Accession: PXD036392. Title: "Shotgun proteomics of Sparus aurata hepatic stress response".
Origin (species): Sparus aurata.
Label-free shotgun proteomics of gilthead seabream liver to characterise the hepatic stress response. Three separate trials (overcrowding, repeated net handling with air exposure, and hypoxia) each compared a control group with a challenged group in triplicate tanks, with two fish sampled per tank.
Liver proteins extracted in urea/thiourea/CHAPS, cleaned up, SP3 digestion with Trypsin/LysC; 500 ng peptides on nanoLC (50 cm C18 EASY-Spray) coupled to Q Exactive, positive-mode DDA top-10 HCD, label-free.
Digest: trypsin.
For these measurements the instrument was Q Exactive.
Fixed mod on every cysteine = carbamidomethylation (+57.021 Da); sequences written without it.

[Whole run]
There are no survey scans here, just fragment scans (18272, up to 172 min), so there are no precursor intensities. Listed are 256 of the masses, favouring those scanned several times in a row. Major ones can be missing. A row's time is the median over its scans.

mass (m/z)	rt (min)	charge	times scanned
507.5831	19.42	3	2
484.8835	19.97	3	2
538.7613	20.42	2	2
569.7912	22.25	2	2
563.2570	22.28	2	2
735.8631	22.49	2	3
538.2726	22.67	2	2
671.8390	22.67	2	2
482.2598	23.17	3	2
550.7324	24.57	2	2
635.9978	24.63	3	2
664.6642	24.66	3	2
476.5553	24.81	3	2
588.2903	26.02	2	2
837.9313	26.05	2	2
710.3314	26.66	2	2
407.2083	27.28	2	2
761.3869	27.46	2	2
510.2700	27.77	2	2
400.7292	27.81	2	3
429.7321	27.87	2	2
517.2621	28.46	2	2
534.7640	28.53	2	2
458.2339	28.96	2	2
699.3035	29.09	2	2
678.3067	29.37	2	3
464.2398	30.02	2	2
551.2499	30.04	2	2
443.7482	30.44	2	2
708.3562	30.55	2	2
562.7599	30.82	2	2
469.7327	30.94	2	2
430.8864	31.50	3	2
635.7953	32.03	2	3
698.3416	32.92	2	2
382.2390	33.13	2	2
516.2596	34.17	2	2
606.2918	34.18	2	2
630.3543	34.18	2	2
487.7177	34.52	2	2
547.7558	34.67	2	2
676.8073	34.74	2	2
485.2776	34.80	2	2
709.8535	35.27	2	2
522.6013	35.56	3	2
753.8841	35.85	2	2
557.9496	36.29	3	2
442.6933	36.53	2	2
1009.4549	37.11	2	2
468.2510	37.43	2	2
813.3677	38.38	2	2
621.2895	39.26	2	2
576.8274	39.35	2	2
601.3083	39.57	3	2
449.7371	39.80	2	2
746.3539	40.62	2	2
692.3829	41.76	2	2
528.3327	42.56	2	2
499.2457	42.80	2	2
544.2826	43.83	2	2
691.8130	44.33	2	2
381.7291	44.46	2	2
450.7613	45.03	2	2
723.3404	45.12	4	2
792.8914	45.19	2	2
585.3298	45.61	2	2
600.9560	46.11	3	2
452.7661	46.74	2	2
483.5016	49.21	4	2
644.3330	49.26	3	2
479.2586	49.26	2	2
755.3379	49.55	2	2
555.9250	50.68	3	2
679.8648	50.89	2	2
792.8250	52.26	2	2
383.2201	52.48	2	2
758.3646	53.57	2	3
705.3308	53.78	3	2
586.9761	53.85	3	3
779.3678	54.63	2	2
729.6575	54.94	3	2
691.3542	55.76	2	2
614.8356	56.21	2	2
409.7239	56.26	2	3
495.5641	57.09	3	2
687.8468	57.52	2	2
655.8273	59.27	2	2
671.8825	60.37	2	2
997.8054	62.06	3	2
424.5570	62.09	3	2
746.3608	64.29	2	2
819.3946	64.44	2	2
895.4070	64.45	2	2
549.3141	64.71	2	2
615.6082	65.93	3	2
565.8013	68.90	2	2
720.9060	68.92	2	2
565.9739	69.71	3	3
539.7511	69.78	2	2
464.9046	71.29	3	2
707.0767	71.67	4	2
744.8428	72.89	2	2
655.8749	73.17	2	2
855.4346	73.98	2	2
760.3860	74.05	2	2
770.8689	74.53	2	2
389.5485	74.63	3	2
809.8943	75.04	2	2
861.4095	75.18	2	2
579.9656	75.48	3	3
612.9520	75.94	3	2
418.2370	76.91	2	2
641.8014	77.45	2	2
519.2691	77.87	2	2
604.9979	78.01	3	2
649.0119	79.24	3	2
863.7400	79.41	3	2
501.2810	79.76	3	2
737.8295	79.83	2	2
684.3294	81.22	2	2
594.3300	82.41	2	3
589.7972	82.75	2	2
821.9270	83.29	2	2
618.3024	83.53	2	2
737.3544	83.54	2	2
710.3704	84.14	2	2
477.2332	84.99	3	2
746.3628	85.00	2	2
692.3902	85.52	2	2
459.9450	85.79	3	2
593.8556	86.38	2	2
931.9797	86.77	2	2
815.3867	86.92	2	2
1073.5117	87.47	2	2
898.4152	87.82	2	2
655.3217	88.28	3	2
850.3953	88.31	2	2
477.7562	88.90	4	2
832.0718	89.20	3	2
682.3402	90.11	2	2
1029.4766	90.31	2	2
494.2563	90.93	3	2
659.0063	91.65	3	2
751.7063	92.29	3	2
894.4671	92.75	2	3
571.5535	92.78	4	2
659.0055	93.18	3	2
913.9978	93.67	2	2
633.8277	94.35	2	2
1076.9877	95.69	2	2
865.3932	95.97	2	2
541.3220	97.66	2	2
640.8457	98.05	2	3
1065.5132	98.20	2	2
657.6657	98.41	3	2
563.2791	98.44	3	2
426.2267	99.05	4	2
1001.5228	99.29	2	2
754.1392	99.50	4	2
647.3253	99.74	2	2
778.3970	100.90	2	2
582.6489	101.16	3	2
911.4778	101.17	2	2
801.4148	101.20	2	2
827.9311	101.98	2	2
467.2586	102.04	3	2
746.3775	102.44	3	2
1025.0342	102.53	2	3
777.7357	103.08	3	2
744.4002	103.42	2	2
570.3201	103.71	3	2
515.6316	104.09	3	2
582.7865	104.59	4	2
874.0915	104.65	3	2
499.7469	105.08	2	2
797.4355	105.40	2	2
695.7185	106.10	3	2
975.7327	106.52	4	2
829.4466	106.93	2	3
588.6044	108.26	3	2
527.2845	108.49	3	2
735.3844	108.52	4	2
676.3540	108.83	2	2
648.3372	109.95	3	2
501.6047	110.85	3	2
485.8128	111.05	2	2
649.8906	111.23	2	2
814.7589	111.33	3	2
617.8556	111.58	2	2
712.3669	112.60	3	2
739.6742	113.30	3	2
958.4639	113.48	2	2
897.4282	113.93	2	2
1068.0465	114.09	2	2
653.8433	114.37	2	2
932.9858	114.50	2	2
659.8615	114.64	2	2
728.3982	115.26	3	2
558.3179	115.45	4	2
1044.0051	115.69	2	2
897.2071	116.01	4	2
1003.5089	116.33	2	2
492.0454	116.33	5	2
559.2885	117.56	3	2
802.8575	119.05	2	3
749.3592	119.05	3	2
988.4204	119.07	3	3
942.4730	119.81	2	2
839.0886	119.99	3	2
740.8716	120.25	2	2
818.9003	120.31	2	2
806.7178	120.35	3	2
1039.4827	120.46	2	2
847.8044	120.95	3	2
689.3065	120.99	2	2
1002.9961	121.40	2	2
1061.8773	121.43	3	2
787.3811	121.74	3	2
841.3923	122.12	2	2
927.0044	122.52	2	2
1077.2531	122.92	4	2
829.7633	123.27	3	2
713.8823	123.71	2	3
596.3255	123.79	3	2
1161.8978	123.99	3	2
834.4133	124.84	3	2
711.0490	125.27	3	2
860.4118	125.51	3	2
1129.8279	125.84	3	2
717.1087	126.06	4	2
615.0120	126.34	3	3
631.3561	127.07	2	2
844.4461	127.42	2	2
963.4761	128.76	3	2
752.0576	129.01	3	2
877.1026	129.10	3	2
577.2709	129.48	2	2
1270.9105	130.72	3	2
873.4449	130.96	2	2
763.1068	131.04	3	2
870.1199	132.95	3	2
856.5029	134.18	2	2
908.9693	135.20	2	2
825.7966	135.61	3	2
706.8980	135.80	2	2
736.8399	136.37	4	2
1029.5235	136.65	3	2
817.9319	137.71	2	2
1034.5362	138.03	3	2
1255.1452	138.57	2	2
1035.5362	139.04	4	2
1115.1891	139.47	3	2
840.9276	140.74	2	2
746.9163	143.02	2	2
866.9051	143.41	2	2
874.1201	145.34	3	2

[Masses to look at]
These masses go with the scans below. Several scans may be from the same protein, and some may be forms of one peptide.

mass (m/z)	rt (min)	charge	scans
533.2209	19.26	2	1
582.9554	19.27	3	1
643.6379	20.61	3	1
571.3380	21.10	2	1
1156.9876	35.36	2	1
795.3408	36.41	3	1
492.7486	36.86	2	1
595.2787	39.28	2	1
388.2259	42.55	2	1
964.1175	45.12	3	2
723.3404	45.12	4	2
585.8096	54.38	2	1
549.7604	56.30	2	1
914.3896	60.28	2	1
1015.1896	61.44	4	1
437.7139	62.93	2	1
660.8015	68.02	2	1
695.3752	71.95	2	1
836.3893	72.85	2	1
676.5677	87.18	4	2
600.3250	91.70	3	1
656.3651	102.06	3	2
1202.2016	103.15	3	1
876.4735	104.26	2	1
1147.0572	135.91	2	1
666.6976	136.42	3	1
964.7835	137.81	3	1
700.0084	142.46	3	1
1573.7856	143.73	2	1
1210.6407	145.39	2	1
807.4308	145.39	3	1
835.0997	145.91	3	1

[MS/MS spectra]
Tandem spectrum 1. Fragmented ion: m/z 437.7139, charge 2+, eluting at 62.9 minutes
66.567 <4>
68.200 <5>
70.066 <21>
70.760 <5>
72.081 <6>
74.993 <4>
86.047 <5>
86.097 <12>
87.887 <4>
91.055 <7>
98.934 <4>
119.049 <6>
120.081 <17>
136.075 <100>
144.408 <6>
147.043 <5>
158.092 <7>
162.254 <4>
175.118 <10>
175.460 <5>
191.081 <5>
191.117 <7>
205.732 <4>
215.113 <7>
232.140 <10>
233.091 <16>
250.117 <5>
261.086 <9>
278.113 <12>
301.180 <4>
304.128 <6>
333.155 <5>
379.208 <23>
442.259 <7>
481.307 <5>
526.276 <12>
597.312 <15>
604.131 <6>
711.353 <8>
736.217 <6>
Proposed peptide: YNAFFGR
Reliability: 99%
Matched peaks:
66.567 <4> (?)
68.200 <5> (?)
70.066 <21> (?)
70.760 <5> (?)
72.081 <6> (?)
74.993 <4> (?)
86.047 <5> (?)
86.097 <12> (?)
87.887 <4> (?)
91.055 <7> (?)
98.934 <4> (?)
119.049 <6> (?)
120.081 <17> (imm. F)
136.075 <100> (imm. Y)
144.408 <6> (?)
147.043 <5> (?)
158.092 <7> (y1-NH3)
162.254 <4> (?)
175.118 <10> (y1)
175.460 <5> (?)
191.081 <5> (?)
191.117 <7> (?)
205.732 <4> (?)
215.113 <7> (y2-NH3)
232.140 <10> (y2)
233.091 <16> (?)
250.117 <5> (a2)
261.086 <9> (b2-NH3)
278.113 <12> (b2)
301.180 <4> (?)
304.128 <6> (?)
333.155 <5> (internal NAF)
379.208 <23> (y3)
442.259 <7> (?)
481.307 <5> (?)
526.276 <12> (y4)
597.312 <15> (y5)
604.131 <6> (?)
711.353 <8> (y6)
736.217 <6> (?)

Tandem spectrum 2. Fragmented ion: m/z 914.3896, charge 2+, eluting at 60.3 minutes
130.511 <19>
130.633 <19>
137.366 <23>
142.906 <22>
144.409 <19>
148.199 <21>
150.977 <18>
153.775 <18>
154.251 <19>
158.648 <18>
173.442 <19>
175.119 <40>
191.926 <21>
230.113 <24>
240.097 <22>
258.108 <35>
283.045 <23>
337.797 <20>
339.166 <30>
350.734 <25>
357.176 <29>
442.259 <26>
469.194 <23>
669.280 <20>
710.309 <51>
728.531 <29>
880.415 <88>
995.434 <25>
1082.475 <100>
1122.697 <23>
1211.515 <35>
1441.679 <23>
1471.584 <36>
Proposed peptide: QEVEMESN(+0.98)GLYQEDR
Reliability: 99%
Matched peaks:
130.511 <19> (?)
130.633 <19> (?)
137.366 <23> (?)
142.906 <22> (?)
144.409 <19> (?)
148.199 <21> (?)
150.977 <18> (?)
153.775 <18> (?)
154.251 <19> (?)
158.648 <18> (?)
173.442 <19> (?)
175.119 <40> (y1)
191.926 <21> (?)
230.113 <24> (a2)
240.097 <22> (b2-H2O)
258.108 <35> (b2)
283.045 <23> (?)
337.797 <20> (?)
339.166 <30> (b3-H2O)
350.734 <25> (?)
357.176 <29> (b3)
442.259 <26> (?)
469.194 <23> (b4-NH3)
669.280 <20> (?)
710.309 <51> (y5)
728.531 <29> (?)
880.415 <88> (y7)
995.434 <25> (y8)
1082.475 <100> (y9)
1122.697 <23> (?)
1211.515 <35> (y10)
1441.679 <23> (?)
1471.584 <36> (?)

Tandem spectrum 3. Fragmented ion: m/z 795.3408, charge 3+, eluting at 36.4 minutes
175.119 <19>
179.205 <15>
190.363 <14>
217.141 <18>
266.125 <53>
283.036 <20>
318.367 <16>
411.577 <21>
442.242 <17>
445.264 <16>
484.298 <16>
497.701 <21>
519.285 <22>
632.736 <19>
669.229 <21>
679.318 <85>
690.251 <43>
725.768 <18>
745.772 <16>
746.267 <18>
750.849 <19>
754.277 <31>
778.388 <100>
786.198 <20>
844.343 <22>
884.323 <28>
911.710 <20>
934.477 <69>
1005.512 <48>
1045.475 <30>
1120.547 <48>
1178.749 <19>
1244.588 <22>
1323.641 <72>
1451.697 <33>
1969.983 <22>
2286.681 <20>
Proposed peptide: GLGEHDCDHNEDAGVVCSASVR
Reliability: 90%
Matched peaks:
175.119 <19> (y1)
179.205 <15> (?)
190.363 <14> (?)
217.141 <18> (?)
266.125 <53> (?)
283.036 <20> (?)
318.367 <16> (?)
411.577 <21> (?)
442.242 <17> (?)
445.264 <16> (?)
484.298 <16> (?)
497.701 <21> (?)
519.285 <22> (y5)
632.736 <19> (b11^2)
669.229 <21> (?)
679.318 <85> (y6)
690.251 <43> (b12^2)
725.768 <18> (b13^2)
745.772 <16> (b14-NH3^2)
746.267 <18> (b14-NH3^2 13C)
750.849 <19> (y14^2)
754.277 <31> (b14^2)
778.388 <100> (y7)
786.198 <20> (?)
844.343 <22> (b16-H2O^2)
884.323 <28> (b8)
911.710 <20> (?)
934.477 <69> (y9)
1005.512 <48> (y10)
1045.475 <30> (?)
1120.547 <48> (y11)
1178.749 <19> (?)
1244.588 <22> (?)
1323.641 <72> (?)
1451.697 <33> (?)
1969.983 <22> (?)
2286.681 <20> (?)

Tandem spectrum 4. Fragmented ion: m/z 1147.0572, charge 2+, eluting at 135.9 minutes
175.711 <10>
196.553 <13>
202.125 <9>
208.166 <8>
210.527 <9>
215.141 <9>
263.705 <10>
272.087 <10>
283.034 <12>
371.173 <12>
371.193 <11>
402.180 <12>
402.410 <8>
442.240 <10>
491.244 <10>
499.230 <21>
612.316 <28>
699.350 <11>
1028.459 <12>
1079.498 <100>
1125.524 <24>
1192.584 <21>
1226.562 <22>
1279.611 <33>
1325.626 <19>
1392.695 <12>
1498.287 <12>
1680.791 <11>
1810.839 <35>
Proposed peptide: DSSLPLCQISLPSFEQSEQK
Reliability: 90%
Matched peaks:
175.711 <10> (?)
196.553 <13> (?)
202.125 <9> (?)
208.166 <8> (?)
210.527 <9> (?)
215.141 <9> (?)
263.705 <10> (?)
272.087 <10> (b3-H2O)
283.034 <12> (?)
371.173 <12> (internal PLC)
371.193 <11> (?)
402.180 <12> (internal LCQ)
402.410 <8> (?)
442.240 <10> (?)
491.244 <10> (y4)
499.230 <21> (internal PLCQ)
612.316 <28> (internal PLCQI)
699.350 <11> (internal PLCQIS)
1028.459 <12> (?)
1079.498 <100> (y9)
1125.524 <24> (?)
1192.584 <21> (y10)
1226.562 <22> (?)
1279.611 <33> (y11)
1325.626 <19> (?)
1392.695 <12> (y12)
1498.287 <12> (?)
1680.791 <11> (y14)
1810.839 <35> (?)

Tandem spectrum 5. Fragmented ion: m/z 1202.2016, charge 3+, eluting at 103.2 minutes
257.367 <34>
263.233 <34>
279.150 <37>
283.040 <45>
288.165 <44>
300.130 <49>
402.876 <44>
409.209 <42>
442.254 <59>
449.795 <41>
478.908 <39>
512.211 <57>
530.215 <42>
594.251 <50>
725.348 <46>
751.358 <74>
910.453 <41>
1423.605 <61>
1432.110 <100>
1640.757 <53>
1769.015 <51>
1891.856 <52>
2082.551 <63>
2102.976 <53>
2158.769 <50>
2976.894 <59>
Proposed peptide: NGQTEVLPEECNDQVHDSQSVQMIDNEVFDK
Reliability: 60%
Could also be: another sequence or form (40%)
Matched peaks:
257.367 <34> (?)
263.233 <34> (?)
279.150 <37> (?)
283.040 <45> (?)
288.165 <44> (?)
300.130 <49> (b3)
402.876 <44> (?)
409.209 <42> (y3)
442.254 <59> (?)
449.795 <41> (?)
478.908 <39> (?)
512.211 <57> (b5-H2O)
530.215 <42> (b5)
594.251 <50> (?)
725.348 <46> (b7-NH3)
751.358 <74> (y6)
910.453 <41> (?)
1423.605 <61> (y24-NH3^2)
1432.110 <100> (y24^2)
1640.757 <53> (?)
1769.015 <51> (?)
1891.856 <52> (y16)
2082.551 <63> (?)
2102.976 <53> (?)
2158.769 <50> (?)
2976.894 <59> (?)

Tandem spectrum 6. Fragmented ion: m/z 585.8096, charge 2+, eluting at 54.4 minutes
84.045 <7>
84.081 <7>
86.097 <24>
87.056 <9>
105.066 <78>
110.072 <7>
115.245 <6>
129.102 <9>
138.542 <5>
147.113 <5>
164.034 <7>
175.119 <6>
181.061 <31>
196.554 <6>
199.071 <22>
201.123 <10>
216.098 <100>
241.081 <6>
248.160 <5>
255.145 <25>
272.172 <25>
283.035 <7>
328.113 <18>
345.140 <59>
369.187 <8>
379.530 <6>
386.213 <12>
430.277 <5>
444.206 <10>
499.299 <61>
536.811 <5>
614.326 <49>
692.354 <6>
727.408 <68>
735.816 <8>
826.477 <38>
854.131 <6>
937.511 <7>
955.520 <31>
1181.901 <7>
Proposed peptide: SQEVLDINPR
Reliability: 99%
Matched peaks:
84.045 <7> (imm. E-H2O)
84.081 <7> (?)
86.097 <24> (imm. L/I)
87.056 <9> (imm. N)
105.066 <78> (?)
110.072 <7> (?)
115.245 <6> (?)
129.102 <9> (?)
138.542 <5> (?)
147.113 <5> (?)
164.034 <7> (?)
175.119 <6> (y1)
181.061 <31> (?)
196.554 <6> (?)
199.071 <22> (b2-NH3)
201.123 <10> (?)
216.098 <100> (b2)
241.081 <6> (?)
248.160 <5> (?)
255.145 <25> (y2-NH3)
272.172 <25> (y2)
283.035 <7> (?)
328.113 <18> (b3-NH3)
345.140 <59> (b3)
369.187 <8> (y3-NH3)
379.530 <6> (?)
386.213 <12> (y3)
430.277 <5> (?)
444.206 <10> (b4)
499.299 <61> (y4)
536.811 <5> (?)
614.326 <49> (y5)
692.354 <6> (?)
727.408 <68> (y6)
735.816 <8> (?)
826.477 <38> (y7)
854.131 <6> (?)
937.511 <7> (y8-H2O)
955.520 <31> (y8)
1181.901 <7> (?)

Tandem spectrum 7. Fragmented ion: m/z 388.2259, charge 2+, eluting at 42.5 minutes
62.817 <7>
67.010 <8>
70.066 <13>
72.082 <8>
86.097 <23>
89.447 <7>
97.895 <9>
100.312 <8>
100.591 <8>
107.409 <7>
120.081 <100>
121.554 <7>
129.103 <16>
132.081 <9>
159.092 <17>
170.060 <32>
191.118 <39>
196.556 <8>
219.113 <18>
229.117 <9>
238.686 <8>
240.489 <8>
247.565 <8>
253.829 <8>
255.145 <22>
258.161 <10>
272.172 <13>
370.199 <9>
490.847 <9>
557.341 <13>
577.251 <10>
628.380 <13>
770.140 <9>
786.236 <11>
Proposed peptide: FAATIPR
Reliability: 50%
Could also be: another sequence or form (50%)
Matched peaks:
62.817 <7> (?)
67.010 <8> (?)
70.066 <13> (imm. P)
72.082 <8> (?)
86.097 <23> (imm. L/I)
89.447 <7> (?)
97.895 <9> (?)
100.312 <8> (?)
100.591 <8> (?)
107.409 <7> (?)
120.081 <100> (imm. F)
121.554 <7> (?)
129.103 <16> (?)
132.081 <9> (?)
159.092 <17> (?)
170.060 <32> (?)
191.118 <39> (a2)
196.556 <8> (?)
219.113 <18> (b2)
229.117 <9> (?)
238.686 <8> (?)
240.489 <8> (?)
247.565 <8> (?)
253.829 <8> (?)
255.145 <22> (y2-NH3)
258.161 <10> (?)
272.172 <13> (y2)
370.199 <9> (?)
490.847 <9> (?)
557.341 <13> (y5)
577.251 <10> (?)
628.380 <13> (y6)
770.140 <9> (?)
786.236 <11> (?)

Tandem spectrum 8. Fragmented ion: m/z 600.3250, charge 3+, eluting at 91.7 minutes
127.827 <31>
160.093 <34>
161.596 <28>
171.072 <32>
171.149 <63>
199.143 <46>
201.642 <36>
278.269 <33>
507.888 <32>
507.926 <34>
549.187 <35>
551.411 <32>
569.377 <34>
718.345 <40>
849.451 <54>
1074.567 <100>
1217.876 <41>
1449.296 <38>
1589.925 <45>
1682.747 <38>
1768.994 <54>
Proposed peptide: VVAVQPMPQNVNVTFR
Reliability: 90%
Matched peaks:
127.827 <31> (?)
160.093 <34> (?)
161.596 <28> (y2^2)
171.072 <32> (?)
171.149 <63> (a2)
199.143 <46> (b2)
201.642 <36> (?)
278.269 <33> (?)
507.888 <32> (?)
507.926 <34> (?)
549.187 <35> (?)
551.411 <32> (?)
569.377 <34> (?)
718.345 <40> (?)
849.451 <54> (y7)
1074.567 <100> (y9)
1217.876 <41> (?)
1449.296 <38> (?)
1589.925 <45> (?)
1682.747 <38> (?)
1768.994 <54> (?)

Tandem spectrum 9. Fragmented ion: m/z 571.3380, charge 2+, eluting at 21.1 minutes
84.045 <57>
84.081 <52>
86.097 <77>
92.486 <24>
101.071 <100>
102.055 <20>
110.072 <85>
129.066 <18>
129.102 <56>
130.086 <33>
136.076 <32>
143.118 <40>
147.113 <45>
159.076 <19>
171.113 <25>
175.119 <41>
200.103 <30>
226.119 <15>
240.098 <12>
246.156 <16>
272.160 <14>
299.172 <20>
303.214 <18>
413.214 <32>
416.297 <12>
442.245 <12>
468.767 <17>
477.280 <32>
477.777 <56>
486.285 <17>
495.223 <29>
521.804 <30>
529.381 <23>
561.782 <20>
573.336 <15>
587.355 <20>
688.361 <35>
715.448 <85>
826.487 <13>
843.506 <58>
Proposed peptide: VAQQGELLRK
Reliability: 99%
Matched peaks:
84.045 <57> (imm. E-H2O)
84.081 <52> (imm. K-NH3)
86.097 <77> (imm. L/I)
92.486 <24> (?)
101.071 <100> (imm. Q)
102.055 <20> (imm. E)
110.072 <85> (?)
129.066 <18> (?)
129.102 <56> (y1-H2O)
130.086 <33> (y1-NH3)
136.076 <32> (?)
143.118 <40> (a2)
147.113 <45> (y1)
159.076 <19> (?)
171.113 <25> (b2)
175.119 <41> (?)
200.103 <30> (internal AQ)
226.119 <15> (?)
240.098 <12> (?)
246.156 <16> (?)
272.160 <14> (?)
299.172 <20> (b3)
303.214 <18> (y2)
413.214 <32> (?)
416.297 <12> (y3)
442.245 <12> (?)
468.767 <17> (?)
477.280 <32> (y8-H2O^2)
477.777 <56> (y8-NH3^2)
486.285 <17> (y8^2)
495.223 <29> (?)
521.804 <30> (y9^2)
529.381 <23> (y4)
561.782 <20> (?)
573.336 <15> (?)
587.355 <20> (?)
688.361 <35> (?)
715.448 <85> (y6)
826.487 <13> (?)
843.506 <58> (y7)

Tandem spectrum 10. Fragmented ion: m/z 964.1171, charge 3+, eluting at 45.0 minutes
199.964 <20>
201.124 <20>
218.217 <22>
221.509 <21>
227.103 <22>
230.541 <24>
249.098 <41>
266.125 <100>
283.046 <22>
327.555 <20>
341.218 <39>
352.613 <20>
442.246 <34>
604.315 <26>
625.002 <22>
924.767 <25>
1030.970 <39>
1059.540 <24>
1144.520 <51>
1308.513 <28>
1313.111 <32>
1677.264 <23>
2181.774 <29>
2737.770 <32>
Proposed peptide: HQPAAVPEPPQKDEDEEEYVSSSPPK
Reliability: 60%
Could also be: another sequence or form (40%)
Matched peaks:
199.964 <20> (?)
201.124 <20> (?)
218.217 <22> (?)
221.509 <21> (?)
227.103 <22> (?)
230.541 <24> (?)
249.098 <41> (b2-NH3)
266.125 <100> (b2)
283.046 <22> (?)
327.555 <20> (?)
341.218 <39> (y3)
352.613 <20> (?)
442.246 <34> (?)
604.315 <26> (b6)
625.002 <22> (?)
924.767 <25> (?)
1030.970 <39> (y18^2)
1059.540 <24> (?)
1144.520 <51> (?)
1308.513 <28> (?)
1313.111 <32> (y24^2)
1677.264 <23> (?)
2181.774 <29> (?)
2737.770 <32> (?)

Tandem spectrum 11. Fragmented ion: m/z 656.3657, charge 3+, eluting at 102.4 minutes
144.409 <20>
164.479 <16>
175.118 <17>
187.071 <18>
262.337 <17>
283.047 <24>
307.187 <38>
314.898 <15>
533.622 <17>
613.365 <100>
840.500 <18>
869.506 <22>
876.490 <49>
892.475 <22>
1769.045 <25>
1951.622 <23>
Proposed peptide: KLQTLDLGEEGGIPLEVR
Reliability: 60%
Could also be: another sequence or form (40%)
Matched peaks:
144.409 <20> (?)
164.479 <16> (?)
175.118 <17> (y1)
187.071 <18> (internal GE)
262.337 <17> (?)
283.047 <24> (?)
307.187 <38> (y5^2)
314.898 <15> (?)
533.622 <17> (?)
613.365 <100> (y5)
840.500 <18> (y8)
869.506 <22> (b8)
876.490 <49> (?)
892.475 <22> (?)
1769.045 <25> (?)
1951.622 <23> (?)

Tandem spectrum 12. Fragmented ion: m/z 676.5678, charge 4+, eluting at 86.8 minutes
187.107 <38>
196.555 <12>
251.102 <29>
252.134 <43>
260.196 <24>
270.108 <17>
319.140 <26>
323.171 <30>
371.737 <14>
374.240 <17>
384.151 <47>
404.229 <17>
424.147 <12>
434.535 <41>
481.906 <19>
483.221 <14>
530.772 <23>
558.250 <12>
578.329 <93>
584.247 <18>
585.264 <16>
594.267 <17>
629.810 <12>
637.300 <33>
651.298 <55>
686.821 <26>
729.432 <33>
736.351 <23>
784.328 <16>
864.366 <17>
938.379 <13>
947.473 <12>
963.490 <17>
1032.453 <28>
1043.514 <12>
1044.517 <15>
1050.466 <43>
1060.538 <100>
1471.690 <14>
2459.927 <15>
Proposed peptide: unidentified

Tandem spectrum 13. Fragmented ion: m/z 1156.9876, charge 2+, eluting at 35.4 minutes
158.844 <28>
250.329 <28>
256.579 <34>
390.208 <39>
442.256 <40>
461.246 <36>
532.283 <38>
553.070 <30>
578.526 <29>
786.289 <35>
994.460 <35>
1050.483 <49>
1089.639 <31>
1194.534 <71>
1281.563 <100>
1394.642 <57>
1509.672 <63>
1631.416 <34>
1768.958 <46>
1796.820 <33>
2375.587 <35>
Proposed peptide: EGGGESGETDLSGSGESSASAAASGR
Reliability: 90%
Matched peaks:
158.844 <28> (?)
250.329 <28> (?)
256.579 <34> (?)
390.208 <39> (y4)
442.256 <40> (?)
461.246 <36> (y5)
532.283 <38> (y6)
553.070 <30> (?)
578.526 <29> (?)
786.289 <35> (b9-H2O)
994.460 <35> (?)
1050.483 <49> (y12)
1089.639 <31> (?)
1194.534 <71> (y14)
1281.563 <100> (y15)
1394.642 <57> (y16)
1509.672 <63> (y17)
1631.416 <34> (?)
1768.958 <46> (?)
1796.820 <33> (?)
2375.587 <35> (?)

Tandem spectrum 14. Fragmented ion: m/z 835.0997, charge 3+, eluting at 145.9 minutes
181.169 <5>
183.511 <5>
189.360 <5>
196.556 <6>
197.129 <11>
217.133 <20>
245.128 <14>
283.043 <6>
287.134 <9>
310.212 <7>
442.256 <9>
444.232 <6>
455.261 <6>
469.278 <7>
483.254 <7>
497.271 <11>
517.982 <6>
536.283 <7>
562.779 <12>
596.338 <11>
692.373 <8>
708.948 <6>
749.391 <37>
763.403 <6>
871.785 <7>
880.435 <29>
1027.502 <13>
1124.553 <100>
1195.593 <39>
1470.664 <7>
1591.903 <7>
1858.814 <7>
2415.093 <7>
Proposed peptide: ATNPVIMVGPGTGIAPFMGFIQER
Reliability: 90%
Matched peaks:
181.169 <5> (?)
183.511 <5> (?)
189.360 <5> (?)
196.556 <6> (?)
197.129 <11> (internal PV)
217.133 <20> (internal PF-CO)
245.128 <14> (internal PF)
283.043 <6> (?)
287.134 <9> (b3)
310.212 <7> (internal PVI)
442.256 <9> (?)
444.232 <6> (?)
455.261 <6> (a5)
469.278 <7> (?)
483.254 <7> (b5)
497.271 <11> (internal PGTGIA)
517.982 <6> (?)
536.283 <7> (?)
562.779 <12> (y9^2)
596.338 <11> (b6)
692.373 <8> (y5)
708.948 <6> (?)
749.391 <37> (y6)
763.403 <6> (?)
871.785 <7> (?)
880.435 <29> (y7)
1027.502 <13> (y8)
1124.553 <100> (y9)
1195.593 <39> (?)
1470.664 <7> (?)
1591.903 <7> (?)
1858.814 <7> (?)
2415.093 <7> (?)

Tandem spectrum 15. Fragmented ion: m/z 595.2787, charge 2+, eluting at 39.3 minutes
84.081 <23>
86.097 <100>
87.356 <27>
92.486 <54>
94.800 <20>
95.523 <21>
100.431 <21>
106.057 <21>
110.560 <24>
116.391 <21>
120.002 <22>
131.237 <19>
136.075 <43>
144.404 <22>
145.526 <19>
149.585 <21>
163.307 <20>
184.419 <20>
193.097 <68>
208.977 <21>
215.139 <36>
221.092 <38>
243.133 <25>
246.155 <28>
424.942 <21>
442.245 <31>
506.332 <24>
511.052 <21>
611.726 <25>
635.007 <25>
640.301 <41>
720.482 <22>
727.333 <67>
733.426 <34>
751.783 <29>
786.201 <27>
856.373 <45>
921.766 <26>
Proposed peptide: GYLESGSSYAR
Reliability: 99%
Matched peaks:
84.081 <23> (?)
86.097 <100> (imm. L/I)
87.356 <27> (?)
92.486 <54> (?)
94.800 <20> (?)
95.523 <21> (?)
100.431 <21> (?)
106.057 <21> (?)
110.560 <24> (?)
116.391 <21> (?)
120.002 <22> (?)
131.237 <19> (?)
136.075 <43> (imm. Y)
144.404 <22> (?)
145.526 <19> (?)
149.585 <21> (?)
163.307 <20> (?)
184.419 <20> (?)
193.097 <68> (a2)
208.977 <21> (?)
215.139 <36> (?)
221.092 <38> (b2)
243.133 <25> (?)
246.155 <28> (y2)
424.942 <21> (?)
442.245 <31> (?)
506.332 <24> (?)
511.052 <21> (?)
611.726 <25> (?)
635.007 <25> (?)
640.301 <41> (y6)
720.482 <22> (?)
727.333 <67> (y7)
733.426 <34> (?)
751.783 <29> (?)
786.201 <27> (?)
856.373 <45> (y8)
921.766 <26> (?)

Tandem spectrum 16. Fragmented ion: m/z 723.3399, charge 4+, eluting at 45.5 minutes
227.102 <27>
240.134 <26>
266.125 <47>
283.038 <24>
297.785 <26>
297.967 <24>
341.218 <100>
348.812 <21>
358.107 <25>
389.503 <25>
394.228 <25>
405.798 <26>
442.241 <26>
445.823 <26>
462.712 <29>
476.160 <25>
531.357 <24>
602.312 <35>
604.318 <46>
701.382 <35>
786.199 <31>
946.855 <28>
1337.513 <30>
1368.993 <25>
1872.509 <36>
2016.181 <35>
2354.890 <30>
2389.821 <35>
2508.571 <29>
Proposed peptide: HQPAAVPEPPQKDEDEEEYVSSSPPK
Reliability: 60%
Could also be: another sequence or form (40%)
Matched peaks:
227.102 <27> (?)
240.134 <26> (internal PAA)
266.125 <47> (b2)
283.038 <24> (?)
297.785 <26> (?)
297.967 <24> (?)
341.218 <100> (y3)
348.812 <21> (?)
358.107 <25> (?)
389.503 <25> (?)
394.228 <25> (?)
405.798 <26> (?)
442.241 <26> (?)
445.823 <26> (?)
462.712 <29> (?)
476.160 <25> (?)
531.357 <24> (?)
602.312 <35> (y6)
604.318 <46> (b6)
701.382 <35> (?)
786.199 <31> (?)
946.855 <28> (?)
1337.513 <30> (?)
1368.993 <25> (?)
1872.509 <36> (?)
2016.181 <35> (?)
2354.890 <30> (?)
2389.821 <35> (?)
2508.571 <29> (?)

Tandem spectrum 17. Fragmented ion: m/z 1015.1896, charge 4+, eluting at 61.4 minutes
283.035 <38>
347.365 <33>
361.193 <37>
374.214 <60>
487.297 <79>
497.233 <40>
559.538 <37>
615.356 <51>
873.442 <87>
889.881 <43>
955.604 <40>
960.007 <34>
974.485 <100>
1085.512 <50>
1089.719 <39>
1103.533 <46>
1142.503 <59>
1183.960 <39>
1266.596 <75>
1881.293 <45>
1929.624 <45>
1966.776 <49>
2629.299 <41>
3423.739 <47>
Proposed peptide: SDPAAEQEASRPNTSYQDQSGEQGEEYETEEQLQAR
Reliability: 60%
Could also be: another sequence or form (40%)
Matched peaks:
283.035 <38> (?)
347.365 <33> (?)
361.193 <37> (?)
374.214 <60> (y3)
487.297 <79> (y4)
497.233 <40> (internal PAAEQ)
559.538 <37> (?)
615.356 <51> (y5)
873.442 <87> (y7)
889.881 <43> (?)
955.604 <40> (?)
960.007 <34> (?)
974.485 <100> (y8)
1085.512 <50> (y9-H2O)
1089.719 <39> (?)
1103.533 <46> (y9)
1142.503 <59> (b11)
1183.960 <39> (?)
1266.596 <75> (y10)
1881.293 <45> (?)
1929.624 <45> (?)
1966.776 <49> (?)
2629.299 <41> (?)
3423.739 <47> (?)

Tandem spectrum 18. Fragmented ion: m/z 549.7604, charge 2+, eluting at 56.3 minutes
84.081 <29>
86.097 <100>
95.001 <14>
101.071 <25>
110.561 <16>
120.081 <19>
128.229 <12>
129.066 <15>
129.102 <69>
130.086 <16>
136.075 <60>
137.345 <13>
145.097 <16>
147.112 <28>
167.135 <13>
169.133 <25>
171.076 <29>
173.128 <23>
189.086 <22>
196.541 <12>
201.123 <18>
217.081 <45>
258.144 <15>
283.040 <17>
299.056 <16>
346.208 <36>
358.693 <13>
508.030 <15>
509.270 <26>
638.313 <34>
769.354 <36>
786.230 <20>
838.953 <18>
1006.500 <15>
Proposed peptide: TDLMEYAQK
Reliability: 99%
Matched peaks:
84.081 <29> (imm. K-NH3)
86.097 <100> (imm. L/I)
95.001 <14> (?)
101.071 <25> (imm. Q)
110.561 <16> (?)
120.081 <19> (?)
128.229 <12> (?)
129.066 <15> (?)
129.102 <69> (y1-H2O)
130.086 <16> (y1-NH3)
136.075 <60> (imm. Y)
137.345 <13> (?)
145.097 <16> (?)
147.112 <28> (y1)
167.135 <13> (?)
169.133 <25> (?)
171.076 <29> (?)
173.128 <23> (?)
189.086 <22> (a2)
196.541 <12> (?)
201.123 <18> (?)
217.081 <45> (b2)
258.144 <15> (y2-NH3)
283.040 <17> (?)
299.056 <16> (?)
346.208 <36> (y3)
358.693 <13> (?)
508.030 <15> (?)
509.270 <26> (y4)
638.313 <34> (y5)
769.354 <36> (y6)
786.230 <20> (?)
838.953 <18> (?)
1006.500 <15> (?)

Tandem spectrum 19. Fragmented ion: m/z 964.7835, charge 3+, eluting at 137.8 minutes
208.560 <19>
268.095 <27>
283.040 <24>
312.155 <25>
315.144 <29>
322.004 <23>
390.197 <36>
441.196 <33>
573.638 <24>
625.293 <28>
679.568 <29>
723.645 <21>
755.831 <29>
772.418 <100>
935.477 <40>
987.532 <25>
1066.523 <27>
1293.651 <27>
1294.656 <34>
Proposed peptide: QWQPDVEWTEQTAGAVMYPTALNEK
Reliability: 90%
Matched peaks:
208.560 <19> (?)
268.095 <27> (?)
283.040 <24> (?)
312.155 <25> (internal PDV)
315.144 <29> (b2)
322.004 <23> (?)
390.197 <36> (y3)
441.196 <33> (internal PDVE)
573.638 <24> (?)
625.293 <28> (?)
679.568 <29> (?)
723.645 <21> (?)
755.831 <29> (?)
772.418 <100> (y7)
935.477 <40> (y8)
987.532 <25> (?)
1066.523 <27> (y9)
1293.651 <27> (y12)
1294.656 <34> (y12 13C)

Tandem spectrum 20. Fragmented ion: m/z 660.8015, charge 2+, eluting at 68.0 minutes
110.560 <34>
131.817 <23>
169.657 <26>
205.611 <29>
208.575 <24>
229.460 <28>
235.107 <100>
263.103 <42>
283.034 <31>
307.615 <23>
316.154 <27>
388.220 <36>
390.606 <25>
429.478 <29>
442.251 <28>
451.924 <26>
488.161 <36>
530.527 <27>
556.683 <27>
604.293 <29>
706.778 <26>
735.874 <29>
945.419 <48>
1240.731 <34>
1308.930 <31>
Proposed peptide: DFLPEDEDVNK
Reliability: 90%
Matched peaks:
110.560 <34> (?)
131.817 <23> (?)
169.657 <26> (?)
205.611 <29> (?)
208.575 <24> (?)
229.460 <28> (?)
235.107 <100> (a2)
263.103 <42> (b2)
283.034 <31> (?)
307.615 <23> (?)
316.154 <27> (?)
388.220 <36> (?)
390.606 <25> (?)
429.478 <29> (?)
442.251 <28> (?)
451.924 <26> (?)
488.161 <36> (?)
530.527 <27> (?)
556.683 <27> (?)
604.293 <29> (y5)
706.778 <26> (?)
735.874 <29> (?)
945.419 <48> (y8)
1240.731 <34> (?)
1308.930 <31> (?)

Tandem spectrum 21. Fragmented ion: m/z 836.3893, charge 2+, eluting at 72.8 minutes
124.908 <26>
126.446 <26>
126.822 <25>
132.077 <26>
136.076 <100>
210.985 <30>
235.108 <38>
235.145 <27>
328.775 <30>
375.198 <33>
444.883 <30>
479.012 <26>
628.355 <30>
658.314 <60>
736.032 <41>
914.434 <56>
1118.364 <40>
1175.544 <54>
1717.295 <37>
Proposed peptide: YAYVNFQQPADAER
Reliability: 90%
Matched peaks:
124.908 <26> (?)
126.446 <26> (?)
126.822 <25> (?)
132.077 <26> (?)
136.076 <100> (imm. Y)
210.985 <30> (?)
235.108 <38> (b2)
235.145 <27> (?)
328.775 <30> (?)
375.198 <33> (y3)
444.883 <30> (?)
479.012 <26> (?)
628.355 <30> (?)
658.314 <60> (y6)
736.032 <41> (?)
914.434 <56> (y8)
1118.364 <40> (?)
1175.544 <54> (y10)
1717.295 <37> (?)

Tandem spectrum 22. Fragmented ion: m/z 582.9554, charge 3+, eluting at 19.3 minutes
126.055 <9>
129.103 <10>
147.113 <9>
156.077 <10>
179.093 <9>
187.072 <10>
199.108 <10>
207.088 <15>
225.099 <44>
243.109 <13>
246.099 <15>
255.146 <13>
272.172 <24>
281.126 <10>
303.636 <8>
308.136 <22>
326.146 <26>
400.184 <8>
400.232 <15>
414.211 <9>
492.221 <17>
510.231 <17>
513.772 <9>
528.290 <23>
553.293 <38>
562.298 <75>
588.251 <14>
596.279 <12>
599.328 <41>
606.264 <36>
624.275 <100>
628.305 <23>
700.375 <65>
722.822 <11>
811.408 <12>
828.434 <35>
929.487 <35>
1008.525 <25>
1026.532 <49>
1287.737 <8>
Proposed peptide: HSTPSNPPTQTAQQPR
Reliability: 99%
Matched peaks:
126.055 <9> (?)
129.103 <10> (?)
147.113 <9> (?)
156.077 <10> (?)
179.093 <9> (?)
187.072 <10> (?)
199.108 <10> (internal TP)
207.088 <15> (b2-H2O)
225.099 <44> (b2)
243.109 <13> (?)
246.099 <15> (?)
255.146 <13> (y2-NH3)
272.172 <24> (y2)
281.126 <10> (?)
303.636 <8> (b6-H2O^2)
308.136 <22> (b3-H2O)
326.146 <26> (b3)
400.184 <8> (internal TPSN)
400.232 <15> (y3)
414.211 <9> (?)
492.221 <17> (b5-H2O)
510.231 <17> (b5)
513.772 <9> (y9^2)
528.290 <23> (y4)
553.293 <38> (y10-H2O^2)
562.298 <75> (y10^2)
588.251 <14> (?)
596.279 <12> (a6)
599.328 <41> (y5)
606.264 <36> (b6-H2O)
624.275 <100> (b6)
628.305 <23> (?)
700.375 <65> (y6)
722.822 <11> (?)
811.408 <12> (y7-NH3)
828.434 <35> (y7)
929.487 <35> (y8)
1008.525 <25> (y9-H2O)
1026.532 <49> (y9)
1287.737 <8> (?)

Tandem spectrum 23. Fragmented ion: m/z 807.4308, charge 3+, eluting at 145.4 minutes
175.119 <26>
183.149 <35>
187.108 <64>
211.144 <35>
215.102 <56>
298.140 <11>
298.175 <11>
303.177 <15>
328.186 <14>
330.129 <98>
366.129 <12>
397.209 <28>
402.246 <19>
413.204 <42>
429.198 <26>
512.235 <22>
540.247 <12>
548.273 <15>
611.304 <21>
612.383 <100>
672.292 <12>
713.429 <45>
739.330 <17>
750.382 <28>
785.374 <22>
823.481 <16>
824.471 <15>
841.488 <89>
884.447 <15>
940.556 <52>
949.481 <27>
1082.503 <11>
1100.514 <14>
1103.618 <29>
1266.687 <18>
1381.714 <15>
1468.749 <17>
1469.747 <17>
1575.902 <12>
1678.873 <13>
Proposed peptide: DVDVLSLPLSDYYVQTPIVQR
Reliability: 99%
Matched peaks:
175.119 <26> (y1)
183.149 <35> (internal LP-CO)
187.108 <64> (a2)
211.144 <35> (internal LP)
215.102 <56> (b2)
298.140 <11> (?)
298.175 <11> (internal SLP)
303.177 <15> (y2)
328.186 <14> (internal DVL)
330.129 <98> (b3)
366.129 <12> (internal SDY)
397.209 <28> (?)
402.246 <19> (y3)
413.204 <42> (internal PLSD)
429.198 <26> (b4)
512.235 <22> (?)
540.247 <12> (?)
548.273 <15> (?)
611.304 <21> (b6-H2O)
612.383 <100> (y5)
672.292 <12> (?)
713.429 <45> (y6)
739.330 <17> (internal PLSDYY)
750.382 <28> (?)
785.374 <22> (?)
823.481 <16> (y7-H2O)
824.471 <15> (?)
841.488 <89> (y7)
884.447 <15> (?)
940.556 <52> (y8)
949.481 <27> (?)
1082.503 <11> (?)
1100.514 <14> (?)
1103.618 <29> (y9)
1266.687 <18> (y10)
1381.714 <15> (y11)
1468.749 <17> (y12)
1469.747 <17> (y12 13C)
1575.902 <12> (?)
1678.873 <13> (y14)

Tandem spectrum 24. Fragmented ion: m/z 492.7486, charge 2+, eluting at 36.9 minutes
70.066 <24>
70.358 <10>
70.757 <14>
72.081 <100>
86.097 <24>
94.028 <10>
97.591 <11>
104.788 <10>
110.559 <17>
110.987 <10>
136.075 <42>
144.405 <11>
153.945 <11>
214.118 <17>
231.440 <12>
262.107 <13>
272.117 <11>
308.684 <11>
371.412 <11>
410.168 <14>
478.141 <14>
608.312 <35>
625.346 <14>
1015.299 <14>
Proposed peptide: GGVYGQTFR
Reliability: 90%
Matched peaks:
70.066 <24> (?)
70.358 <10> (?)
70.757 <14> (?)
72.081 <100> (imm. V)
86.097 <24> (?)
94.028 <10> (?)
97.591 <11> (?)
104.788 <10> (?)
110.559 <17> (?)
110.987 <10> (?)
136.075 <42> (imm. Y)
144.405 <11> (?)
153.945 <11> (?)
214.118 <17> (b3)
231.440 <12> (?)
262.107 <13> (?)
272.117 <11> (?)
308.684 <11> (?)
371.412 <11> (?)
410.168 <14> (?)
478.141 <14> (?)
608.312 <35> (y5)
625.346 <14> (?)
1015.299 <14> (?)

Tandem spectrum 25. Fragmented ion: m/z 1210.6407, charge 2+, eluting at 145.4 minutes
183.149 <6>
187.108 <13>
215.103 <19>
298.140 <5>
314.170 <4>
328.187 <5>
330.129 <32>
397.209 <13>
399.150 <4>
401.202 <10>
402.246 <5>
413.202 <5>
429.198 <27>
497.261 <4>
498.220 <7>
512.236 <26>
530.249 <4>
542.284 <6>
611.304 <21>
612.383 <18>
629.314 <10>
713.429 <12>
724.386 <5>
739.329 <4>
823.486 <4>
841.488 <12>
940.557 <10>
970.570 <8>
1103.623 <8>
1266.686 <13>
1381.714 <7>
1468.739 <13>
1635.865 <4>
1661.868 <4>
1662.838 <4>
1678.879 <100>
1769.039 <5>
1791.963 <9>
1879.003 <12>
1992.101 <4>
Same neutral mass as scan 23, at another charge and at about the same time. Shared peaks include that scan's y6, y7, y8, y9, y10, y11, y12 and y14.
Proposed peptide: DVDVLSLPLSDYYVQTPIVQR
Reliability: 99%
Matched peaks:
183.149 <6> (?)
187.108 <13> (a2)
215.103 <19> (b2)
298.140 <5> (?)
314.170 <4> (internal VDV)
328.187 <5> (internal DVL)
330.129 <32> (b3)
397.209 <13> (?)
399.150 <4> (?)
401.202 <10> (a4)
402.246 <5> (y3)
413.202 <5> (internal PLSD)
429.198 <27> (b4)
497.261 <4> (?)
498.220 <7> (?)
512.236 <26> (?)
530.249 <4> (?)
542.284 <6> (b5)
611.304 <21> (b6-H2O)
612.383 <18> (y5)
629.314 <10> (b6)
713.429 <12> (y6)
724.386 <5> (b7-H2O)
739.329 <4> (internal PLSDYY)
823.486 <4> (y7-H2O)
841.488 <12> (y7)
940.557 <10> (y8)
970.570 <8> (?)
1103.623 <8> (y9)
1266.686 <13> (y10)
1381.714 <7> (y11)
1468.739 <13> (y12)
1635.865 <4> (?)
1661.868 <4> (y14-NH3)
1662.838 <4> (?)
1678.879 <100> (y14)
1769.039 <5> (?)
1791.963 <9> (y15)
1879.003 <12> (y16)
1992.101 <4> (?)

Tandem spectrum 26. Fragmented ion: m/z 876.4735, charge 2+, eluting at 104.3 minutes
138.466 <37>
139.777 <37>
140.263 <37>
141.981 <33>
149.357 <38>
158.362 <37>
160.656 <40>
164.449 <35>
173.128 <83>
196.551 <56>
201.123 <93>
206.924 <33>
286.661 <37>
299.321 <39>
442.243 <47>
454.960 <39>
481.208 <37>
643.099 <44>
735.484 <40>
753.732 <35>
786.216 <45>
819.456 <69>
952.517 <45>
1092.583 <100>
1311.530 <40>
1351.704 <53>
Proposed peptide: SLLSSATSSVGQSLTSVK
Reliability: 60%
Could also be: another sequence or form (40%)
Matched peaks:
138.466 <37> (?)
139.777 <37> (?)
140.263 <37> (?)
141.981 <33> (?)
149.357 <38> (?)
158.362 <37> (?)
160.656 <40> (?)
164.449 <35> (?)
173.128 <83> (a2)
196.551 <56> (?)
201.123 <93> (b2)
206.924 <33> (?)
286.661 <37> (?)
299.321 <39> (?)
442.243 <47> (?)
454.960 <39> (?)
481.208 <37> (?)
643.099 <44> (?)
735.484 <40> (?)
753.732 <35> (?)
786.216 <45> (?)
819.456 <69> (y8)
952.517 <45> (?)
1092.583 <100> (y11)
1311.530 <40> (?)
1351.704 <53> (y14)

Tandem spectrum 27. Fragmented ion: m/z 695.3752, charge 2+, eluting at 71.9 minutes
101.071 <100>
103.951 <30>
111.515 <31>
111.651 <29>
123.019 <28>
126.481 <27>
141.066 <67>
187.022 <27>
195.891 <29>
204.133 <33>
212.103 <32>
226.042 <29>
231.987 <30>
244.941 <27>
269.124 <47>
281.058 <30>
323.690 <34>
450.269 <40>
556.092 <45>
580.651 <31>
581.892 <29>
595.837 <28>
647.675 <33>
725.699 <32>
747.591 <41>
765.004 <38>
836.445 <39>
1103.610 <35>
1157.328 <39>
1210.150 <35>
Proposed peptide: GTQPGIGTEVFVGK
Reliability: 90%
Matched peaks:
101.071 <100> (imm. Q)
103.951 <30> (?)
111.515 <31> (?)
111.651 <29> (?)
123.019 <28> (?)
126.481 <27> (?)
141.066 <67> (b2-H2O)
187.022 <27> (?)
195.891 <29> (?)
204.133 <33> (y2)
212.103 <32> (?)
226.042 <29> (?)
231.987 <30> (?)
244.941 <27> (?)
269.124 <47> (b3-H2O)
281.058 <30> (?)
323.690 <34> (?)
450.269 <40> (y4)
556.092 <45> (?)
580.651 <31> (?)
581.892 <29> (?)
595.837 <28> (?)
647.675 <33> (?)
725.699 <32> (?)
747.591 <41> (?)
765.004 <38> (?)
836.445 <39> (y8)
1103.610 <35> (y11)
1157.328 <39> (?)
1210.150 <35> (?)

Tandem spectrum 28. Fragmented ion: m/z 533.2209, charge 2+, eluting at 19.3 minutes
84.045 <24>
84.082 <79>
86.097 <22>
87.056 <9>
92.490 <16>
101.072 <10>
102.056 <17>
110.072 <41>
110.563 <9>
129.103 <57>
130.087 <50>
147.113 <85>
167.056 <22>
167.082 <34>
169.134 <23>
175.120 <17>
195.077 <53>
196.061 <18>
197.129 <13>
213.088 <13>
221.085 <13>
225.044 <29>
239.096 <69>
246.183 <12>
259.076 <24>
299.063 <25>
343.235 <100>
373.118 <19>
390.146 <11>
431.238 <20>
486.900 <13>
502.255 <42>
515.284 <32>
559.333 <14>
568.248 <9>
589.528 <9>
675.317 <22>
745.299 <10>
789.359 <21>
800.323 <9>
Proposed peptide: EM(+15.99)NCGDPVK
Reliability: 99%
Matched peaks:
84.045 <24> (imm. E-H2O)
84.082 <79> (imm. K-NH3)
86.097 <22> (?)
87.056 <9> (imm. N)
92.490 <16> (?)
101.072 <10> (?)
102.056 <17> (a1)
110.072 <41> (?)
110.563 <9> (?)
129.103 <57> (y1-H2O)
130.087 <50> (y1-NH3)
147.113 <85> (y1)
167.056 <22> (?)
167.082 <34> (?)
169.134 <23> (?)
175.120 <17> (?)
195.077 <53> (?)
196.061 <18> (?)
197.129 <13> (?)
213.088 <13> (b2-CH4SO)
221.085 <13> (?)
225.044 <29> (?)
239.096 <69> (?)
246.183 <12> (y2)
259.076 <24> (b2-H2O)
299.063 <25> (?)
343.235 <100> (y3)
373.118 <19> (b3-H2O)
390.146 <11> (?)
431.238 <20> (?)
486.900 <13> (?)
502.255 <42> (?)
515.284 <32> (y5)
559.333 <14> (?)
568.248 <9> (?)
589.528 <9> (?)
675.317 <22> (y6)
745.299 <10> (?)
789.359 <21> (y7)
800.323 <9> (?)

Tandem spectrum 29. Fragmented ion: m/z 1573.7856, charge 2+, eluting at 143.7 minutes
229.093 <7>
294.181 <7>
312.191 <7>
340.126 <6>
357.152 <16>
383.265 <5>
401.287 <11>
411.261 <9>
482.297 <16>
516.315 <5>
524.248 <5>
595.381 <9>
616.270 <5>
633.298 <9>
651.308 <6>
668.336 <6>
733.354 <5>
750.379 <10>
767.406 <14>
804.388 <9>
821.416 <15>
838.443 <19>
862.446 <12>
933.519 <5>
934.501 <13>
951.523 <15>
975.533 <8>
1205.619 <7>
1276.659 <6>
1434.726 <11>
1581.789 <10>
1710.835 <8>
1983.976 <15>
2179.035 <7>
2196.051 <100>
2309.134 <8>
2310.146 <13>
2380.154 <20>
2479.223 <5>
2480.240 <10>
Proposed peptide: NNQPTLVAIPDSSVEFGTATEISQMDIIR
Reliability: 99%
Matched peaks:
229.093 <7> (b2)
294.181 <7> (internal PTL-H2O)
312.191 <7> (internal PTL)
340.126 <6> (b3-NH3)
357.152 <16> (b3)
383.265 <5> (?)
401.287 <11> (y3)
411.261 <9> (internal PTLV)
482.297 <16> (internal PTLVA)
516.315 <5> (y4)
524.248 <5> (?)
595.381 <9> (internal PTLVAI)
616.270 <5> (?)
633.298 <9> (?)
651.308 <6> (b6-NH3)
668.336 <6> (b6)
733.354 <5> (?)
750.379 <10> (b7-NH3)
767.406 <14> (b7)
804.388 <9> (?)
821.416 <15> (b8-NH3)
838.443 <19> (b8)
862.446 <12> (y7)
933.519 <5> (b9-H2O)
934.501 <13> (b9-NH3)
951.523 <15> (b9)
975.533 <8> (y8)
1205.619 <7> (y10)
1276.659 <6> (y11)
1434.726 <11> (y13)
1581.789 <10> (y14)
1710.835 <8> (y15)
1983.976 <15> (y18)
2179.035 <7> (y20-NH3)
2196.051 <100> (y20)
2309.134 <8> (y21)
2310.146 <13> (y21 13C)
2380.154 <20> (y22)
2479.223 <5> (y23)
2480.240 <10> (y23 13C)

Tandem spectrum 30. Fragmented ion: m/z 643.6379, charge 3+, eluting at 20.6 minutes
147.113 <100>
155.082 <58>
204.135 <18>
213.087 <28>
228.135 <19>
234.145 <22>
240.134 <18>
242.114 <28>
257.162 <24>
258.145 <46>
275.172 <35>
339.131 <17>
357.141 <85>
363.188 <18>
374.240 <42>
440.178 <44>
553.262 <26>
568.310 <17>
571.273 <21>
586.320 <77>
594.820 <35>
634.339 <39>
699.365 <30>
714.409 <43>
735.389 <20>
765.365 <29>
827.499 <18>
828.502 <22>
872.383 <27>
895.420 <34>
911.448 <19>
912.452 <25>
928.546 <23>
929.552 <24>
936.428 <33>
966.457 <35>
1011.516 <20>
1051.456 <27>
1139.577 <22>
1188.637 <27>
Proposed peptide: ANGHASINIDTNKDDTDK
Reliability: 90%
Matched peaks:
147.113 <100> (y1)
155.082 <58> (?)
204.135 <18> (?)
213.087 <28> (?)
228.135 <19> (?)
234.145 <22> (?)
240.134 <18> (?)
242.114 <28> (?)
257.162 <24> (?)
258.145 <46> (?)
275.172 <35> (?)
339.131 <17> (?)
357.141 <85> (?)
363.188 <18> (y3)
374.240 <42> (?)
440.178 <44> (?)
553.262 <26> (?)
568.310 <17> (?)
571.273 <21> (?)
586.320 <77> (?)
594.820 <35> (?)
634.339 <39> (?)
699.365 <30> (?)
714.409 <43> (?)
735.389 <20> (?)
765.365 <29> (b8)
827.499 <18> (?)
828.502 <22> (?)
872.383 <27> (?)
895.420 <34> (?)
911.448 <19> (?)
912.452 <25> (?)
928.546 <23> (?)
929.552 <24> (?)
936.428 <33> (y8)
966.457 <35> (?)
1011.516 <20> (?)
1051.456 <27> (y9)
1139.577 <22> (?)
1188.637 <27> (?)

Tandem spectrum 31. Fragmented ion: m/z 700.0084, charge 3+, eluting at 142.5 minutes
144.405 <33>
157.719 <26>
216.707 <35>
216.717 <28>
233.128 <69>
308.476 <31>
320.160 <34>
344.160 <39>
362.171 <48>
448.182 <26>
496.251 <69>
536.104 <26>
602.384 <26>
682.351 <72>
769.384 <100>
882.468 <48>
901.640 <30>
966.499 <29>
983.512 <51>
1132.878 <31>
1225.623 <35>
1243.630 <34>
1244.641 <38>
Proposed peptide: SADGYVYVPYTLSSVFSSR
Reliability: 90%
Matched peaks:
144.405 <33> (?)
157.719 <26> (?)
216.707 <35> (?)
216.717 <28> (?)
233.128 <69> (?)
308.476 <31> (?)
320.160 <34> (internal GYV)
344.160 <39> (internal PYT-H2O)
362.171 <48> (internal PYT)
448.182 <26> (?)
496.251 <69> (y4)
536.104 <26> (?)
602.384 <26> (?)
682.351 <72> (y6)
769.384 <100> (y7)
882.468 <48> (y8)
901.640 <30> (?)
966.499 <29> (?)
983.512 <51> (y9)
1132.878 <31> (?)
1225.623 <35> (y11-H2O)
1243.630 <34> (y11)
1244.641 <38> (y11 13C)

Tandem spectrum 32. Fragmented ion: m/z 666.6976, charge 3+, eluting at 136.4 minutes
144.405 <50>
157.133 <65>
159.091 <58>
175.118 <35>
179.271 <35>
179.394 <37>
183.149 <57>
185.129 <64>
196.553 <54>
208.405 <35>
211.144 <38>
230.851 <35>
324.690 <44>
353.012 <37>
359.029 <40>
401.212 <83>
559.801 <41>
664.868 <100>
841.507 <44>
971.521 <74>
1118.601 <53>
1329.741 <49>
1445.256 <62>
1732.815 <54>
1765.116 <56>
Proposed peptide: ALGELWPLFGGNLTKPER
Reliability: 90%
Matched peaks:
144.405 <50> (?)
157.133 <65> (a2)
159.091 <58> (imm. W)
175.118 <35> (y1)
179.271 <35> (?)
179.394 <37> (?)
183.149 <57> (internal PL-CO)
185.129 <64> (b2)
196.553 <54> (?)
208.405 <35> (?)
211.144 <38> (internal PL)
230.851 <35> (?)
324.690 <44> (?)
353.012 <37> (?)
359.029 <40> (?)
401.212 <83> (y3)
559.801 <41> (y10^2)
664.868 <100> (y12^2)
841.507 <44> (?)
971.521 <74> (y9)
1118.601 <53> (y10)
1329.741 <49> (?)
1445.256 <62> (?)
1732.815 <54> (?)
1765.116 <56> (?)

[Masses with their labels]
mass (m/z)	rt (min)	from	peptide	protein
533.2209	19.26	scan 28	EM(+15.99)NCGDPVK	Soluble scavenger receptor cysteine-rich domain-containing protein SSC5D (A0A671VY82)
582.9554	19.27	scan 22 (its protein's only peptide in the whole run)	HSTPSNPPTQTAQQPR	rad23ab (rests on one peptide)
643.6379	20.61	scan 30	ANGHASINIDTNKDDTDK	Solute carrier organic anion transporter family member (A0A671Y4N4)
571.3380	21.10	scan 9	VAQQGELLRK	EPRS1
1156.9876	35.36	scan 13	EGGGESGETDLSGSGESSASAAASGR	FAM114A1
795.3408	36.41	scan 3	GLGEHDCDHNEDAGVVCSASVR	Soluble scavenger receptor cysteine-rich domain-containing protein SSC5D (A0A671VY82)
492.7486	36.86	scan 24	GGVYGQTFR	AGXT2
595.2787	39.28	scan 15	GYLESGSSYAR	CAND1
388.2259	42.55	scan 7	FAATIPR (uncertain)	-
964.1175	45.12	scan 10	HQPAAVPEPPQKDEDEEEYVSSSPPK (uncertain)	DAP, if the peptide is right
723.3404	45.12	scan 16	HQPAAVPEPPQKDEDEEEYVSSSPPK (uncertain)	DAP, if the peptide is right
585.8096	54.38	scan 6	SQEVLDINPR	Glutathione S-transferase rho (A0A671U177)
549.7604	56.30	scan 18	TDLMEYAQK	ASS1
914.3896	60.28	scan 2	QEVEMESN(+0.98)GLYQEDR	stbd1
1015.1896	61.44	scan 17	SDPAAEQEASRPNTSYQDQSGEQGEEYETEEQLQAR (uncertain)	COQ9, if the peptide is right
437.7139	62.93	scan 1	YNAFFGR	Soluble scavenger receptor cysteine-rich domain-containing protein SSC5D (A0A671VY82)
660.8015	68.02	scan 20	DFLPEDEDVNK	EIF4G1
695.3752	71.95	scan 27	GTQPGIGTEVFVGK	a variant or close relative of SYNCRIP
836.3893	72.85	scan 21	YAYVNFQQPADAER	pabpc1a
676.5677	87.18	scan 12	unknown	-
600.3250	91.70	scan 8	VVAVQPMPQNVNVTFR	stbd1
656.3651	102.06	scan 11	KLQTLDLGEEGGIPLEVR (uncertain)	SELENBP1, if the peptide is right
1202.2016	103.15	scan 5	NGQTEVLPEECNDQVHDSQSVQMIDNEVFDK (uncertain)	stbd1, if the peptide is right
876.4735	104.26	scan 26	SLLSSATSSVGQSLTSVK (uncertain)	FAM114A1, if the peptide is right
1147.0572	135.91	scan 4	DSSLPLCQISLPSFEQSEQK	stbd1
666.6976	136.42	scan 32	ALGELWPLFGGNLTKPER	ABCD3
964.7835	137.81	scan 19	QWQPDVEWTEQTAGAVMYPTALNEK	NDUFS2
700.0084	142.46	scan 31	SADGYVYVPYTLSSVFSSR	Metalloendopeptidase (A0A671XG76)
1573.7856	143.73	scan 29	NNQPTLVAIPDSSVEFGTATEISQMDIIR	Metalloendopeptidase (A0A671XG76)
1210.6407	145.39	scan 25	DVDVLSLPLSDYYVQTPIVQR	H6PD
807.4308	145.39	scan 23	DVDVLSLPLSDYYVQTPIVQR	H6PD
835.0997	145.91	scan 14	ATNPVIMVGPGTGIAPFMGFIQER	POR

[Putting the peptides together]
- Scans 1, 3 and 28: 3 peptides of Soluble scavenger receptor cysteine-rich domain-containing protein SSC5D (LOC115573554, A0A671VY82). These scans cover residues 284-290, 316-337 and 578-586 of its 1270 residues.
- Scans 2, 4 and 8: 3 peptides of Starch-binding domain-containing protein 1 (stbd1, A0A671W389). These scans cover residues 423-437, 819-838 and 1110-1125 of its 1215 residues. Scan 5 may belong here too.
- Scans 29 and 31: 2 peptides of Metalloendopeptidase (LOC115586110, A0A671XG76). These scans cover residues 73-91 and 221-249 of its 256 residues.